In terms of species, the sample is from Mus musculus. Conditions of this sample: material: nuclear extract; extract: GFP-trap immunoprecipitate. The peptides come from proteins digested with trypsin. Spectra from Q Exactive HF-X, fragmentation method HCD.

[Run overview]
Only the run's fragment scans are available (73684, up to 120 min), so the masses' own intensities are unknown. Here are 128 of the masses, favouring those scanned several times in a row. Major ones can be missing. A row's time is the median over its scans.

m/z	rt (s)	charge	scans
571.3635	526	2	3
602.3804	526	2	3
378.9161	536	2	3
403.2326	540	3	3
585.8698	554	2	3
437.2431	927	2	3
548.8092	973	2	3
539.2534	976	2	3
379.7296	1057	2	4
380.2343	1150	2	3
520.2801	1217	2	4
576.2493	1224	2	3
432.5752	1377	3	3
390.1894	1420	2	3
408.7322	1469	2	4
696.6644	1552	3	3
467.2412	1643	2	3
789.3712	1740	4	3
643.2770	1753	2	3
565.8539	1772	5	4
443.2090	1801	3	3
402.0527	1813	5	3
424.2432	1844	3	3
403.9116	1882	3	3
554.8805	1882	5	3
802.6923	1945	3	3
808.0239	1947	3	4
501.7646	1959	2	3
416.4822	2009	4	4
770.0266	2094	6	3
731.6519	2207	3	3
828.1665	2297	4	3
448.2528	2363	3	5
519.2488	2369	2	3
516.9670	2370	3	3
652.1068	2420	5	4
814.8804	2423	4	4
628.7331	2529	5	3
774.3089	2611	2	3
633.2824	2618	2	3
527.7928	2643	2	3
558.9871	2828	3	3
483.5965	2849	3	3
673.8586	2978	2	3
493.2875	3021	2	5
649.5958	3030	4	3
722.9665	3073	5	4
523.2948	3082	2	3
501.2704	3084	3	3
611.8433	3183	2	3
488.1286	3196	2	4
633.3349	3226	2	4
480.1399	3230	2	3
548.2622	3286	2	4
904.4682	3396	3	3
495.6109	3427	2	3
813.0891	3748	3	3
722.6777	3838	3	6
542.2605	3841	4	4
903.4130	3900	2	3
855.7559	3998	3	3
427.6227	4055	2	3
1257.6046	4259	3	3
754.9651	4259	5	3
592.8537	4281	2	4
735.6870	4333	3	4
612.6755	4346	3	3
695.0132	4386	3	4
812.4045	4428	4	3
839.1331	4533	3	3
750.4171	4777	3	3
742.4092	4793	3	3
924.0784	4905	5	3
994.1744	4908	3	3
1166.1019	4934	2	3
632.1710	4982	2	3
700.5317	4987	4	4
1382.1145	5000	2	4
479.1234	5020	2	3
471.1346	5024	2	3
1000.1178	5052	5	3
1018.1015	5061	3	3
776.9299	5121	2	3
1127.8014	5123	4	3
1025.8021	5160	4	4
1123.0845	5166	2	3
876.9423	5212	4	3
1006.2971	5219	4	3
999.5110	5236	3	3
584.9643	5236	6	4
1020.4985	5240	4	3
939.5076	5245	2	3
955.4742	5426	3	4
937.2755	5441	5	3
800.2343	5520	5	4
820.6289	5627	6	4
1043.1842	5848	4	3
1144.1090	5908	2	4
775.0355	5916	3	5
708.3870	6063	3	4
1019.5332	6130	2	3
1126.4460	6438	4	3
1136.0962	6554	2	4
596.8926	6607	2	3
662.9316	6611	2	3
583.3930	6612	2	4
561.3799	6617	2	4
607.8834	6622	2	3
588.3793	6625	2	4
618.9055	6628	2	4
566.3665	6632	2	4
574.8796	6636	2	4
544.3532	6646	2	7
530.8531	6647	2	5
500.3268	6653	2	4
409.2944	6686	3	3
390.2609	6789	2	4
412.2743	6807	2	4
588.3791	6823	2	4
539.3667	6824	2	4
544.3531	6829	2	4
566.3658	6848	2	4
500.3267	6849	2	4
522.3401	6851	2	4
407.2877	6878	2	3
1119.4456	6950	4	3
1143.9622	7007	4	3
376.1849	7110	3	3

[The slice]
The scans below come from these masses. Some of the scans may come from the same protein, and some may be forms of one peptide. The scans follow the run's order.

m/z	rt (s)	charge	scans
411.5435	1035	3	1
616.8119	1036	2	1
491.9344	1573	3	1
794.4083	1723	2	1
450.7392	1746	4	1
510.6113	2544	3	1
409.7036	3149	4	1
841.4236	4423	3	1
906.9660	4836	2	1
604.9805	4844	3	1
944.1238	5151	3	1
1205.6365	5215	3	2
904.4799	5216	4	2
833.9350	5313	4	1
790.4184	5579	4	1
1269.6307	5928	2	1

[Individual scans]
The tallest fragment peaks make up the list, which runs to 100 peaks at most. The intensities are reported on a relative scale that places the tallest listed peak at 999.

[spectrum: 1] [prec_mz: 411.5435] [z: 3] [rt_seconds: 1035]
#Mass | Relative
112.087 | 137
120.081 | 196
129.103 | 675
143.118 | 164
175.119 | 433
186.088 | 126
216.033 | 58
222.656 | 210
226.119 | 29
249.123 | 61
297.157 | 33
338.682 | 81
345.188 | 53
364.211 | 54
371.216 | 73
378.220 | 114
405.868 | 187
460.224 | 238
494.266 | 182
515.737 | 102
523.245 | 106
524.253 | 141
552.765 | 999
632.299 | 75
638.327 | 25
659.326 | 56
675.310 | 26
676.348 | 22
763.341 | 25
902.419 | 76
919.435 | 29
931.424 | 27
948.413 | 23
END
Peak labels:
552.765,y10++
175.119,y1
460.224,y8++
222.656,y3++
405.868,prec-NH3+++
524.253,y9++
112.087,imm R-NH3
186.088,int GQ
515.737,y9-NH3++
338.682,y5++
902.419,b9
659.326,y5-NH3
297.157,b3-NH3
919.435,y8
676.348,y5
Peptide: KGQGGECEIRR - very strong, 99%
Source protein: Kinesin-like protein KIFC1 (Kifc1, Q9QWT9)

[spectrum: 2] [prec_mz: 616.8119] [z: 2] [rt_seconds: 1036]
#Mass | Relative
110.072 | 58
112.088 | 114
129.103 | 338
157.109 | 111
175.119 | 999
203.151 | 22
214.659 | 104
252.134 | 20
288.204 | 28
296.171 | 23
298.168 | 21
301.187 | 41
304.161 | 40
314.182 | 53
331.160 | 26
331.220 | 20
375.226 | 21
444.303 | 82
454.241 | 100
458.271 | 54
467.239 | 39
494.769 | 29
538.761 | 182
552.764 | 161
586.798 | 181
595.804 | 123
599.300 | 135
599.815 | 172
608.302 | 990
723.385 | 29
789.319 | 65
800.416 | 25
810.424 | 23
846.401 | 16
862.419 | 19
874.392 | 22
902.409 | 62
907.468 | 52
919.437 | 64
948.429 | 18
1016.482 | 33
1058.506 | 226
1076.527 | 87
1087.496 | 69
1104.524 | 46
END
Same neutral mass as scan 1, in a different charge state and at about the same time. The peaks in common include scan 1's b9, y1, y8 and y10++.
Peak labels:
175.119,y1
608.302,prec-NH3++
1058.506,b10
552.764,y10++
112.088,imm R-NH3
157.109,y1-H2O
444.303,y3
1087.496,y10-NH3
789.319,b8
919.437,y8
902.409,b9
314.182,b3
1104.524,y10
296.171,b3-H2O
331.220,y2
862.419,y7
Peptide: KGQGGECEIRR - very strong, 99%
Source protein: Kinesin-like protein KIFC1 (Kifc1, Q9QWT9)

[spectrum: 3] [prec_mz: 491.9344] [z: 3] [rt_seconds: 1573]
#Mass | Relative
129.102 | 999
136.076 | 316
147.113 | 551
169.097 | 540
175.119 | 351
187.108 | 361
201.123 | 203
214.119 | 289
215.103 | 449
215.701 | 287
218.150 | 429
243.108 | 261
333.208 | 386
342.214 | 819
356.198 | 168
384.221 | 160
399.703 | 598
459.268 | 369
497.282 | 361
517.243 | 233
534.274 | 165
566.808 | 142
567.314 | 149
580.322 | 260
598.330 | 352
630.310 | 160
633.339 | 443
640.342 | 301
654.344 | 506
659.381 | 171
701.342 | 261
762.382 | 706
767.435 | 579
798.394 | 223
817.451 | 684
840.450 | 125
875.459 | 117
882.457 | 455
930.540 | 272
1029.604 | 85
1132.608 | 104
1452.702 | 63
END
Peak labels:
129.102,y1-H2O
817.451,y8
147.113,y1
214.119,b2
930.540,y9
798.394,b8-NH3
659.381,y6
567.314,y11++ M+1
566.808,y11++
1132.608,y11
1029.604,y10
Peptide: VNQCVIGTAQANKK - very strong, 98%
Source protein: Kinesin-like protein KIFC1 (Kifc1, Q9QWT9)

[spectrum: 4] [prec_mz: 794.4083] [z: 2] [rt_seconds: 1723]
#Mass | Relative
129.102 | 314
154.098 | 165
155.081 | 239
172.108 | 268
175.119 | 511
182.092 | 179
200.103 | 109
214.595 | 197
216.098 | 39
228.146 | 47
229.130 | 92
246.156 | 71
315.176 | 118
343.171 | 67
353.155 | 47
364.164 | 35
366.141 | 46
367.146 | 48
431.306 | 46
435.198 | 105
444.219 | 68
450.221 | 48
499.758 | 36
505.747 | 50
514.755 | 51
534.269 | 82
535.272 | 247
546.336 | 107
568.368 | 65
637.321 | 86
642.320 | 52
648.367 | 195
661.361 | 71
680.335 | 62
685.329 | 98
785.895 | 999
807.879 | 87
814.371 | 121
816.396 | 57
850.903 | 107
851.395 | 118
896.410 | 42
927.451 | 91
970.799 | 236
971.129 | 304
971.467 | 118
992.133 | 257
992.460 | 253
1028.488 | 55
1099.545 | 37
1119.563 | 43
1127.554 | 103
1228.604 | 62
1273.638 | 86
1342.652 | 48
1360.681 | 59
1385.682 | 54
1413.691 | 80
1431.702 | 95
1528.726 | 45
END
Peak labels:
785.895,prec-NH3++
175.119,y1
155.081,int PG
814.371,b8
315.176,b3
1127.554,b11
685.329,b7
1431.702,y14
229.130,y2-NH3
927.451,b9
1273.638,y12
637.321,y12++
1413.691,b14
661.361,y6
246.156,y2
444.219,y4-NH3
343.171,b7++
1228.604,b12
1360.681,y13
1028.488,b10
514.755,b10++
505.747,b10-H2O++
1342.652,b13
228.146,b2
1119.563,y10
216.098,int TN
Peptide: RASPGSEELTVTNAR - very strong, 99%
Source protein: Kinesin-like protein KIFC1 (Kifc1, Q9QWT9)

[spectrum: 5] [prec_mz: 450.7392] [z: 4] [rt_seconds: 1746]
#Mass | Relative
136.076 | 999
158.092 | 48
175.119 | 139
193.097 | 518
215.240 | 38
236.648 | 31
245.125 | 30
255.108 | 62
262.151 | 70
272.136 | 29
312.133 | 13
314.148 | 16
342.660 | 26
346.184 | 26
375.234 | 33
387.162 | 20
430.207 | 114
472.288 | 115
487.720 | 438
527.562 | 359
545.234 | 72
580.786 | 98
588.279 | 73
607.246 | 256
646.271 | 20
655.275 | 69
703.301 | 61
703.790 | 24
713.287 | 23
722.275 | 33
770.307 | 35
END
Peak labels:
175.119,y1
472.288,y4
580.786,b11++
158.092,y1-NH3
375.234,y3
236.648,y4++
Peptide: SDDRRSTLTGAPAPTVR - strong, 90%
Source protein: Kinesin-like protein KIFC1 (Kifc1, Q9QWT9)

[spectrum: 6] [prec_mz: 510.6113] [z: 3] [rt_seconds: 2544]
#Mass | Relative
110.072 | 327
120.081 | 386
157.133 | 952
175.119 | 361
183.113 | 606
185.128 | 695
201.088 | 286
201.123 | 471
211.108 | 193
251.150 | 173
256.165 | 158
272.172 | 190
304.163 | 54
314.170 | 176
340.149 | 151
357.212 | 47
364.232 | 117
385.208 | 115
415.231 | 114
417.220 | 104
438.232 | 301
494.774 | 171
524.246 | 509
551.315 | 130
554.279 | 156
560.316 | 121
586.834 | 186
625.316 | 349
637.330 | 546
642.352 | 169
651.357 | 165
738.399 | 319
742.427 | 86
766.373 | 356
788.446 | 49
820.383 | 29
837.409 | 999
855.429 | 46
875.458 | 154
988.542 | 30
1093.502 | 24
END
Peak labels:
201.123,a2
175.119,y1
625.316,y5
110.072,imm H
738.399,y6
438.232,y7++
211.108,b2-H2O
586.834,y10++
314.170,int EAL
494.774,y8++
642.352,y11-H2O++
651.357,y11++
554.279,y4
875.458,y7
340.149,b3-H2O
551.315,y9++
364.232,int LLH
417.220,y3
988.542,y8
Peptide: EVEALLHLAHQNR - very strong, 99%
Source protein: Kinesin-like protein KIFC1 (Kifc1, Q9QWT9)
Probably co-isolated: ALAELGYER/2 at m/z 511.27, with b2 185.128, b3 256.165, y2 304.163, b4 385.208, y4 524.246, y5 637.330, y6 766.373, y7 837.409

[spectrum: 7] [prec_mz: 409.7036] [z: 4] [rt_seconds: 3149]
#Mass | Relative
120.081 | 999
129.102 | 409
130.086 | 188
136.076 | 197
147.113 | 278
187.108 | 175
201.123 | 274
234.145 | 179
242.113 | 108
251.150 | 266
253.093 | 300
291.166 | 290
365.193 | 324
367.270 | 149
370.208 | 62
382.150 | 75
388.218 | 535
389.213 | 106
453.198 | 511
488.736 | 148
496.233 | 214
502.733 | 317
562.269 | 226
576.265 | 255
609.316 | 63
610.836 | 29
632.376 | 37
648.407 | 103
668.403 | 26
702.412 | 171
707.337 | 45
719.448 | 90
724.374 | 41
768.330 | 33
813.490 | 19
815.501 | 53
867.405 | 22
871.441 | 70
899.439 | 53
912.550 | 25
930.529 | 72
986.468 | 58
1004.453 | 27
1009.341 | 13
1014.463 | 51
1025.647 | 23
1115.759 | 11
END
Peak labels:
120.081,imm F
388.218,y4
453.198,b7++
129.102,y1-H2O
502.733,b8++
253.093,b2
291.166,y3
147.113,y1
576.265,b9++
130.086,y1-NH3
234.145,y2
242.113,int PGS
382.150,b3-H2O
370.208,y4-H2O
1004.453,b8
Peptide: HDFSFDRVFPPGSK - very strong, 99%
Source protein: Kinesin-like protein KIFC1 (Kifc1, Q9QWT9)
Probably co-isolated: LHNMIVDLDNVVKK/4 at m/z 410.23, with b2 251.150, b3 365.193, b4 496.233, b5 609.316, y6 702.412, y7 815.501, y8 930.529

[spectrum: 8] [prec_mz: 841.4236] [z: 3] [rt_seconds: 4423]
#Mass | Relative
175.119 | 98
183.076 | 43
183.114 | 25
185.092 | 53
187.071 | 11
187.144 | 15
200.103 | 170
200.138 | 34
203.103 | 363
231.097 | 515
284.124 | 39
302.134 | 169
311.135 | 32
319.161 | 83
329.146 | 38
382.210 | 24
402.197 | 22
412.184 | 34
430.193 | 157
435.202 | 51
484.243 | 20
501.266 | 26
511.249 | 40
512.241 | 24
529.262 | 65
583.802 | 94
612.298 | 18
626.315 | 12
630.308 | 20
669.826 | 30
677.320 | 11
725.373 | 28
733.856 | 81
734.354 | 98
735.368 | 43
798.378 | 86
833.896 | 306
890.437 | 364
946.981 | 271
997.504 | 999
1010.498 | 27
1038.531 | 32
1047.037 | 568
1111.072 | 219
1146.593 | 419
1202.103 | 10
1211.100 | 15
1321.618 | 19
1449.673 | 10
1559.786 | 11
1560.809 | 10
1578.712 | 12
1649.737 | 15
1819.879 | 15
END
Peak labels:
997.504,y17++
1047.037,y18++
231.097,b2
1146.593,y20++
890.437,y15++
203.103,a2
833.896,y14++
946.981,y16++
1111.072,y19++
200.103,int AQ
302.134,b3
430.193,b4
175.119,y1
734.354,y6
583.802,y9++
798.378,y13++
733.856,y12++
529.262,b5
435.202,y3
511.249,b5-H2O
284.124,b3-H2O
329.146,int EAQ
412.184,b4-H2O
311.135,int EAQ-H2O
669.826,y11++
1010.498,y8
501.266,a5
402.197,a4
630.308,b6
1321.618,y11-NH3
612.298,b6-H2O
1211.100,y21++
1578.712,y13-NH3
1202.103,y21-H2O++
1449.673,y12-NH3
Peptide: TEAQVTLLAEQGDRLYGLEMER - very strong, 99%
Source protein: Kinesin-like protein KIFC1 (Kifc1, Q9QWT9)

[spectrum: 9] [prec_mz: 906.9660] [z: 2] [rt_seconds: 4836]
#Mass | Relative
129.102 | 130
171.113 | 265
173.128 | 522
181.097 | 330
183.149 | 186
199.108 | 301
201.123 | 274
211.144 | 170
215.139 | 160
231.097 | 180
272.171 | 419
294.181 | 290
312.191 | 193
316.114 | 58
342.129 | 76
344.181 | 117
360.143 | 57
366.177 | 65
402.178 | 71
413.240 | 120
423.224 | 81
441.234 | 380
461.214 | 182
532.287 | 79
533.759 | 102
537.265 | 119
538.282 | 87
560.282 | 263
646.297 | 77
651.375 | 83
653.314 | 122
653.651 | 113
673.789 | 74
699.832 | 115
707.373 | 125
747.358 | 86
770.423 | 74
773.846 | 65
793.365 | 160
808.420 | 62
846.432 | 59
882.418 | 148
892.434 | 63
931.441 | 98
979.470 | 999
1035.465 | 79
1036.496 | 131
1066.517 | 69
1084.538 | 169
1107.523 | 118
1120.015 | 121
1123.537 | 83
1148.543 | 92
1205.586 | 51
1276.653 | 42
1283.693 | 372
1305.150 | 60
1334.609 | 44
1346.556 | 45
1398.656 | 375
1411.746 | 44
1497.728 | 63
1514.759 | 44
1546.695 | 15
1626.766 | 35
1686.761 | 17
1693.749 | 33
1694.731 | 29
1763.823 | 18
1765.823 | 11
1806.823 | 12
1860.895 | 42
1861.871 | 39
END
Peak labels:
1283.693,y12
171.113,b2
747.358,y7
402.178,b4
1497.728,y15-NH3
846.432,y8
1514.759,y15
1411.746,y14
1276.653,b13-H2O
Peptide: GLQCGAPLNLVDLAGSER - strong, 90%
Source protein: Kinesin-like protein KIFC1 (Kifc1, Q9QWT9)
Probably co-isolated: SLFGEDEKELGEETEIIPTLEPLPPHEVPGHQSVFMNEPR/5 at m/z 906.25, with b2 201.123, y2 272.171, y5 646.297, y6 793.365, y7 892.434, y8 979.470, b9 1035.465, y9 1107.523, b10 1148.543, b12 1334.609, y12 1398.656, y14 1626.766, b15 1693.749, y15 1763.823, b16 1806.823

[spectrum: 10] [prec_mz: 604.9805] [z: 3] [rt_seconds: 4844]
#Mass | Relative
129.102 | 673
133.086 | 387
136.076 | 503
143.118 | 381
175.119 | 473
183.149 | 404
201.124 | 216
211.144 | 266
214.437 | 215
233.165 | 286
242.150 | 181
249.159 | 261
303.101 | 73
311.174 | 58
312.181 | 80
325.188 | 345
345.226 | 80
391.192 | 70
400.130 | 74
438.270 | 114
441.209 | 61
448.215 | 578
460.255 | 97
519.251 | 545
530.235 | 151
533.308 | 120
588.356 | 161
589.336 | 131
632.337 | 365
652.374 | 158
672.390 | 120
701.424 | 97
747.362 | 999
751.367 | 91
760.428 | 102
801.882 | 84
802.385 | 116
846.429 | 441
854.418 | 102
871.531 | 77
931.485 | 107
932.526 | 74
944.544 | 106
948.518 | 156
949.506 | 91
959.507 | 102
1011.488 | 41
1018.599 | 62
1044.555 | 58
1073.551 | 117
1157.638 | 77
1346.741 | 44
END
Peak labels:
747.362,y7
448.215,y4
519.251,y5
175.119,y1
846.429,y8
183.149,int PL-CO
143.118,a2
632.337,y6
325.188,int PLN
211.144,int PL
242.150,int LQ
530.235,b6
1073.551,y10
438.270,int PLNL
854.418,b9
959.507,y9
391.192,y3
Peptide: GLQCGAPLNLVDLAGSER - very strong, 99%
Source protein: Kinesin-like protein KIFC1 (Kifc1, Q9QWT9)

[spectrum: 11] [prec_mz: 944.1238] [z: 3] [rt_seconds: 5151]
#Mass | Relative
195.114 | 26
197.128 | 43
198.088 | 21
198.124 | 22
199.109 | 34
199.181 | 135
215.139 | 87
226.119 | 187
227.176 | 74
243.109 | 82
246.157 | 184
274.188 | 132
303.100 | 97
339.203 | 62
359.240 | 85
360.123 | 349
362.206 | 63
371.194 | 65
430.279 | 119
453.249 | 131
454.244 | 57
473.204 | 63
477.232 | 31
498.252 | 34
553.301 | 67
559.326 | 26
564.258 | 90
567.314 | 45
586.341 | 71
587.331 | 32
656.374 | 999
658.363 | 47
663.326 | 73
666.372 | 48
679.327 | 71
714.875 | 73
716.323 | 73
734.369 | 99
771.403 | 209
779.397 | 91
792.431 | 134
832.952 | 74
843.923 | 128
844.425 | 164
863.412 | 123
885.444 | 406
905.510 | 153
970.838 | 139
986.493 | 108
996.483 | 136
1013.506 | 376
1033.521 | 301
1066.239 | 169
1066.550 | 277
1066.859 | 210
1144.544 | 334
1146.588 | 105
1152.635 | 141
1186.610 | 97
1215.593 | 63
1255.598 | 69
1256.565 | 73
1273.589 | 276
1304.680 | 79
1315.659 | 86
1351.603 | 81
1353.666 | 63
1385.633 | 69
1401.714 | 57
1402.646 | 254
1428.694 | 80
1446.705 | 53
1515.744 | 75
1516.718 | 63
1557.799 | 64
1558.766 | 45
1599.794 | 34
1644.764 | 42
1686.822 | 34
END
Peak labels:
656.374,y6
885.444,y8
1013.506,y9
360.123,b3
1144.544,y10
1273.589,y11
771.403,y7
246.157,y2
844.425,b7
996.483,y9-NH3
843.923,b14++
430.279,y4
303.100,b2
1186.610,b10
779.397,b13++
564.258,y10-NH3++
215.139,int TL
1315.659,b11
359.240,y3
243.109,int QN
1256.565,y11-NH3
714.875,b12++
716.323,b6
371.194,int LQE
1557.799,b13
473.204,b4
197.128,int TL-H2O
1644.764,y14
1686.822,b14
498.252,y9-H2O++
559.326,y5
Peptide: (+42.01)-MEGLKDKTLQELEEMQNDPEAIAR - very strong, 99%
Source protein: Vacuolar protein sorting-associated protein 37C (Vps37c, Q8R105)

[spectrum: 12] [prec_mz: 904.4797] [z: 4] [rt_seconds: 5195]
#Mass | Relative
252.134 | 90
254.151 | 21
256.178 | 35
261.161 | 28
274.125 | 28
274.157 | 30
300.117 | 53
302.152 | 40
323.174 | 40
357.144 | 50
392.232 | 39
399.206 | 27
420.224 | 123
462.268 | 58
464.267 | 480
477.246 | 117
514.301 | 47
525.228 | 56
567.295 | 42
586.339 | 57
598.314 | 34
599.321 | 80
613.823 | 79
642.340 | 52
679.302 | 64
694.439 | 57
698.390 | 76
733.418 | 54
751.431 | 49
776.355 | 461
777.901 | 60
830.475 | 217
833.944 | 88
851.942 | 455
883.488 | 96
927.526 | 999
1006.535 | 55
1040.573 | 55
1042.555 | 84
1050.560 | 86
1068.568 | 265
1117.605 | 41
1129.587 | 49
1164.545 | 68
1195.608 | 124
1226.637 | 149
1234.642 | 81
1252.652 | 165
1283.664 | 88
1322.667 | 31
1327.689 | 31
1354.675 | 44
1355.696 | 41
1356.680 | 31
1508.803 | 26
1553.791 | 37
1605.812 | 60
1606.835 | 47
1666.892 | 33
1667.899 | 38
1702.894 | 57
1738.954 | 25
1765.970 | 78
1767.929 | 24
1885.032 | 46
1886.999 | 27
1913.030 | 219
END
Peak labels:
927.526,y9
464.267,y9++
851.942,y18++
1068.568,b10
1913.030,b18
830.475,y8
1252.652,b12
1226.637,y12
420.224,int PPGPA
477.246,int PPGPAG
883.488,b17++
252.134,int PPG
833.944,b16++
1283.664,y13
1050.560,b10-H2O
1042.555,y10
1234.642,b12-H2O
599.321,int PSPGFL
613.823,y12++
1765.970,b17
1605.812,y17
462.268,y4
1702.894,y18
525.228,int PAGPSD
1040.573,a10
733.418,y7
300.117,int PSD
642.340,y13++
357.144,int GPSD
1129.587,y11
514.301,int PGFLV
1885.032,a18
1354.675,y14
323.174,int PGPA
302.152,int PGF
1667.899,b16 M+1
1553.791,b15
256.178,b2
1666.892,b16
261.161,int FL
399.206,int FPPG
Peptide: VRPVLEGESTPSPGFLVFPPGPAGPSDPPTGLSLSR - very strong, 99%
Source protein: Kinesin-like protein KIFC1 (Kifc1, Q9QWT9)

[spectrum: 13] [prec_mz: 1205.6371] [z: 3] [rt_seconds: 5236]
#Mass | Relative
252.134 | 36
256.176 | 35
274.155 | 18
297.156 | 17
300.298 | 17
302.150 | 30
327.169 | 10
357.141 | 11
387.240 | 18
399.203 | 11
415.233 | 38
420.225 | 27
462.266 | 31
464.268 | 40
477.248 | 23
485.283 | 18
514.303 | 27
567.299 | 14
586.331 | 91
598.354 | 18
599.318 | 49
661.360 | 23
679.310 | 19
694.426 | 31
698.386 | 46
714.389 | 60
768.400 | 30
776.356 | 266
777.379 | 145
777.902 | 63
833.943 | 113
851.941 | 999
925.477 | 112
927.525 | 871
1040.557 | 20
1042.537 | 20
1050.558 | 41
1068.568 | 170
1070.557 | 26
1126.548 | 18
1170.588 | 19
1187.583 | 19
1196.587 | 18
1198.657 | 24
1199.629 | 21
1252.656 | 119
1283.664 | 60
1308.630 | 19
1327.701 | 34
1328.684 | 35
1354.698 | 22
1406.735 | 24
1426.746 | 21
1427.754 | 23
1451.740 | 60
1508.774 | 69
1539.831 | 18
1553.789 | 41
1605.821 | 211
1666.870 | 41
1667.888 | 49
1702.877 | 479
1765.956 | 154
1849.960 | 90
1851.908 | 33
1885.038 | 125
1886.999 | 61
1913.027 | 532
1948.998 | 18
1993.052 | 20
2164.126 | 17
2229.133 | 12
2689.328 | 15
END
The same neutral mass as scan 12, in a different charge state. The peaks in common include that scan's y9, y9++, y10, y13, y14, y17, y18 and y18++.
Peak labels:
851.941,y18++
927.525,y9
1913.027,b18
1702.877,y18
1605.821,y17
1068.568,b10
1765.956,b17
1252.656,b12
833.943,b16++
925.477,y19++
1849.960,y19
1508.774,y16
1451.740,y15
1283.664,y13
599.318,int PSPGFL
1666.870,b16
1050.558,b10-H2O
1553.789,b15
464.268,y9++
415.233,int PGFL
252.134,int PPG
256.176,b2
462.266,y4
694.426,b6
302.150,int PGF
768.400,b15-H2O++
514.303,int PGFLV
420.225,int PPGPA
1406.735,b14
477.248,int PPGPAG
1354.698,y14
1199.629,prec-H2O+++
1042.537,y10
1993.052,b19-NH3
1948.998,y20
2164.126,b21
399.203,int FPPG
357.141,int GPSD
Peptide: VRPVLEGESTPSPGFLVFPPGPAGPSDPPTGLSLSR - strong, 90%
Source protein: Kinesin-like protein KIFC1 (Kifc1, Q9QWT9)

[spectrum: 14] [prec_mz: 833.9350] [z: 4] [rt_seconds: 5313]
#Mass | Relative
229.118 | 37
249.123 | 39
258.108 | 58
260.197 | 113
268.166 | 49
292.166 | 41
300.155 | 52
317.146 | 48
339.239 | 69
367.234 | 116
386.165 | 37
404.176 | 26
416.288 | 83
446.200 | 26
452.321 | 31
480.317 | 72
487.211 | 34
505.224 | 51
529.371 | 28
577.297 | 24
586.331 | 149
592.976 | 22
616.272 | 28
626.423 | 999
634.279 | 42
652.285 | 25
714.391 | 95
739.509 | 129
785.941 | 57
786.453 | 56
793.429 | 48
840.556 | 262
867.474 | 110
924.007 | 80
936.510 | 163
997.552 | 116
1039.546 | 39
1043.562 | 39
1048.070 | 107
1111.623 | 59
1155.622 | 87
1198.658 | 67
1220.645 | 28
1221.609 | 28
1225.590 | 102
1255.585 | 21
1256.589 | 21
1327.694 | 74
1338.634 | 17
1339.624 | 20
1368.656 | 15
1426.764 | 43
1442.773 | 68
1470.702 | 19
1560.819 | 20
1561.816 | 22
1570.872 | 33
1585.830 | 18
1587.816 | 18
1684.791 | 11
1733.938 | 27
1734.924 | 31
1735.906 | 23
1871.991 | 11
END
Peak labels: no assignments
Peptide: no reliable match

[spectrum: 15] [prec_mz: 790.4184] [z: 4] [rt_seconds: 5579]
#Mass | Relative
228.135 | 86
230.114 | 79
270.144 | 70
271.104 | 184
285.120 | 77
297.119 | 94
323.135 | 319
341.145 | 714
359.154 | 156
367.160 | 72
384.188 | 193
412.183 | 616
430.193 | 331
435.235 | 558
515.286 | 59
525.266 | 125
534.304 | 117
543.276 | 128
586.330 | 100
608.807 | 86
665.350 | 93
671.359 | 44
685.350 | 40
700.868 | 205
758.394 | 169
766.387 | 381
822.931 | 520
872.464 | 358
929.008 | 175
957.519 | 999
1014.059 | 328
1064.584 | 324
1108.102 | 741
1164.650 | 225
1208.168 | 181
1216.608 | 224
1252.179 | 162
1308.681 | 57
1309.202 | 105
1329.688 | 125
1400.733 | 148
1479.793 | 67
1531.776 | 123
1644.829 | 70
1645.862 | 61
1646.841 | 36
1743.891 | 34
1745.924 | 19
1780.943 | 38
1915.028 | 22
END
Peak labels:
957.519,y17++
1108.102,y20++
341.145,b3-H2O
412.183,b4-H2O
435.235,y3
822.931,y14++
766.387,y13++
872.464,y15++
430.193,b4
1014.059,y18++
1064.584,y19++
1164.650,y21++
1216.608,y10
700.868,y12++
1208.168,y22++
929.008,y16++
758.394,y6
359.154,b3
1400.733,y12
543.276,b5
1329.688,y11
525.266,b5-H2O
1531.776,y13
534.304,y4
665.350,y11++
228.135,int IN
608.807,y10++
230.114,int TQ
515.286,a5
671.359,y5
Peptide: ETQAINSSLSTLGLVIMALSNKESHVPYR - very strong, 99%
Source protein: Kinesin-like protein KIFC1 (Kifc1, Q9QWT9)

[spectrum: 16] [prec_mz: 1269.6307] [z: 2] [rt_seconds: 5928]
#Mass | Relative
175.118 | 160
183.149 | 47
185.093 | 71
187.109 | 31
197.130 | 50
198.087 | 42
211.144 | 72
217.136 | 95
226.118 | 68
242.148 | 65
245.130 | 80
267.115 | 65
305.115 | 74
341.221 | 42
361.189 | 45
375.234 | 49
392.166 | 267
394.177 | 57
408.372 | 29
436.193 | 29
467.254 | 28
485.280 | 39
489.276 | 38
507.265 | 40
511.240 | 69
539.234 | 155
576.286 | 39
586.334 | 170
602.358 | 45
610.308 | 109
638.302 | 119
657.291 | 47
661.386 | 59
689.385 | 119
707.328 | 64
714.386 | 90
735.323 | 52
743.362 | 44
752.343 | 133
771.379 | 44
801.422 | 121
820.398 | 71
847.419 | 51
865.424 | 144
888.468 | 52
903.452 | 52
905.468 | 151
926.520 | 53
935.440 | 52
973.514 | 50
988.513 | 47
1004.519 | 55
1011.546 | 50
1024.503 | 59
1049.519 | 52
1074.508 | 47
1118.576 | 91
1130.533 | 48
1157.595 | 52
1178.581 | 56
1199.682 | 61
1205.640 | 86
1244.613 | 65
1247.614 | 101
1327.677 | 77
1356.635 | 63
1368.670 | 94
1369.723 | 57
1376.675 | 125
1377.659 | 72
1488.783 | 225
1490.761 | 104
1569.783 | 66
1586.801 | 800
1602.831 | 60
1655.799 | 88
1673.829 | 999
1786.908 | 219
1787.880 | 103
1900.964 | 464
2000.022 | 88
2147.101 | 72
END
Peak labels:
1673.829,y15
1586.801,y14
1900.964,y17
392.166,b3
1786.908,y16
175.118,y1
539.234,b4
905.468,y8
865.424,b7
752.343,b6
1376.675,y12
689.385,y6
638.302,b5
610.308,a5
1247.614,y11
217.136,a2
1118.576,y10
2000.022,y18
1655.799,y15-H2O
245.130,b2
211.144,int PL
2147.101,y19
185.093,int SP
511.240,a4
1569.783,y14-NH3
394.177,int M(+15.99)FV
1004.519,y9
935.440,b8-NH3
735.323,b6-NH3
888.468,b8-CH4SO
1049.519,b9
847.419,b7-H2O
375.234,y3
183.149,int PL-CO
602.358,y5
361.189,int FVN
507.265,int LM(+15.99)FV
489.276,y4
187.109,int VS
Peptide: MLM(+15.99)FVNISPLEENVSESLNSLR - strong, 90%; M(+15.99)LMFVNISPLEENVSESLNSLR - very weak, 10%
Same sequence; the site is what is uncertain.
Source protein: Kinesin-like protein KIFC1 (Kifc1, Q9QWT9)

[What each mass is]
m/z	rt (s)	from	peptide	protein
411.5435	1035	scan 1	KGQGGECEIRR	Kifc1
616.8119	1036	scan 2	KGQGGECEIRR	Kifc1
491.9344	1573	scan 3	VNQCVIGTAQANKK	Kifc1
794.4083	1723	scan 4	RASPGSEELTVTNAR	Kifc1
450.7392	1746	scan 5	SDDRRSTLTGAPAPTVR	Kifc1
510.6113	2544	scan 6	EVEALLHLAHQNR	Kifc1
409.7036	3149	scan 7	HDFSFDRVFPPGSK	Kifc1
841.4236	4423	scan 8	TEAQVTLLAEQGDRLYGLEMER	Kifc1
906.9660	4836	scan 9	GLQCGAPLNLVDLAGSER	Kifc1
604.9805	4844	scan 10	GLQCGAPLNLVDLAGSER	Kifc1
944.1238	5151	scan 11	(+42.01)-MEGLKDKTLQELEEMQNDPEAIAR	Vps37c
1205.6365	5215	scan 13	VRPVLEGESTPSPGFLVFPPGPAGPSDPPTGLSLSR	Kifc1
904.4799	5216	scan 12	VRPVLEGESTPSPGFLVFPPGPAGPSDPPTGLSLSR	Kifc1
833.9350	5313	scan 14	no label	-
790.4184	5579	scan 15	ETQAINSSLSTLGLVIMALSNKESHVPYR	Kifc1
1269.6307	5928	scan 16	MLM(+15.99)FVNISPLEENVSESLNSLR (site uncertain)	Kifc1

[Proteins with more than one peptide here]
- Scans 1, 2, 3, 4, 5, 6, 7, 8, 9, 10, 12, 13, 15 and 16: 11 peptides of Kinesin-like protein KIFC1 (Kifc1, Q9QWT9). These scans cover residues 277-298, 318-384, 480-504, 513-525, 555-572, 589-617, 635-656 and 661-674 of its 674 residues.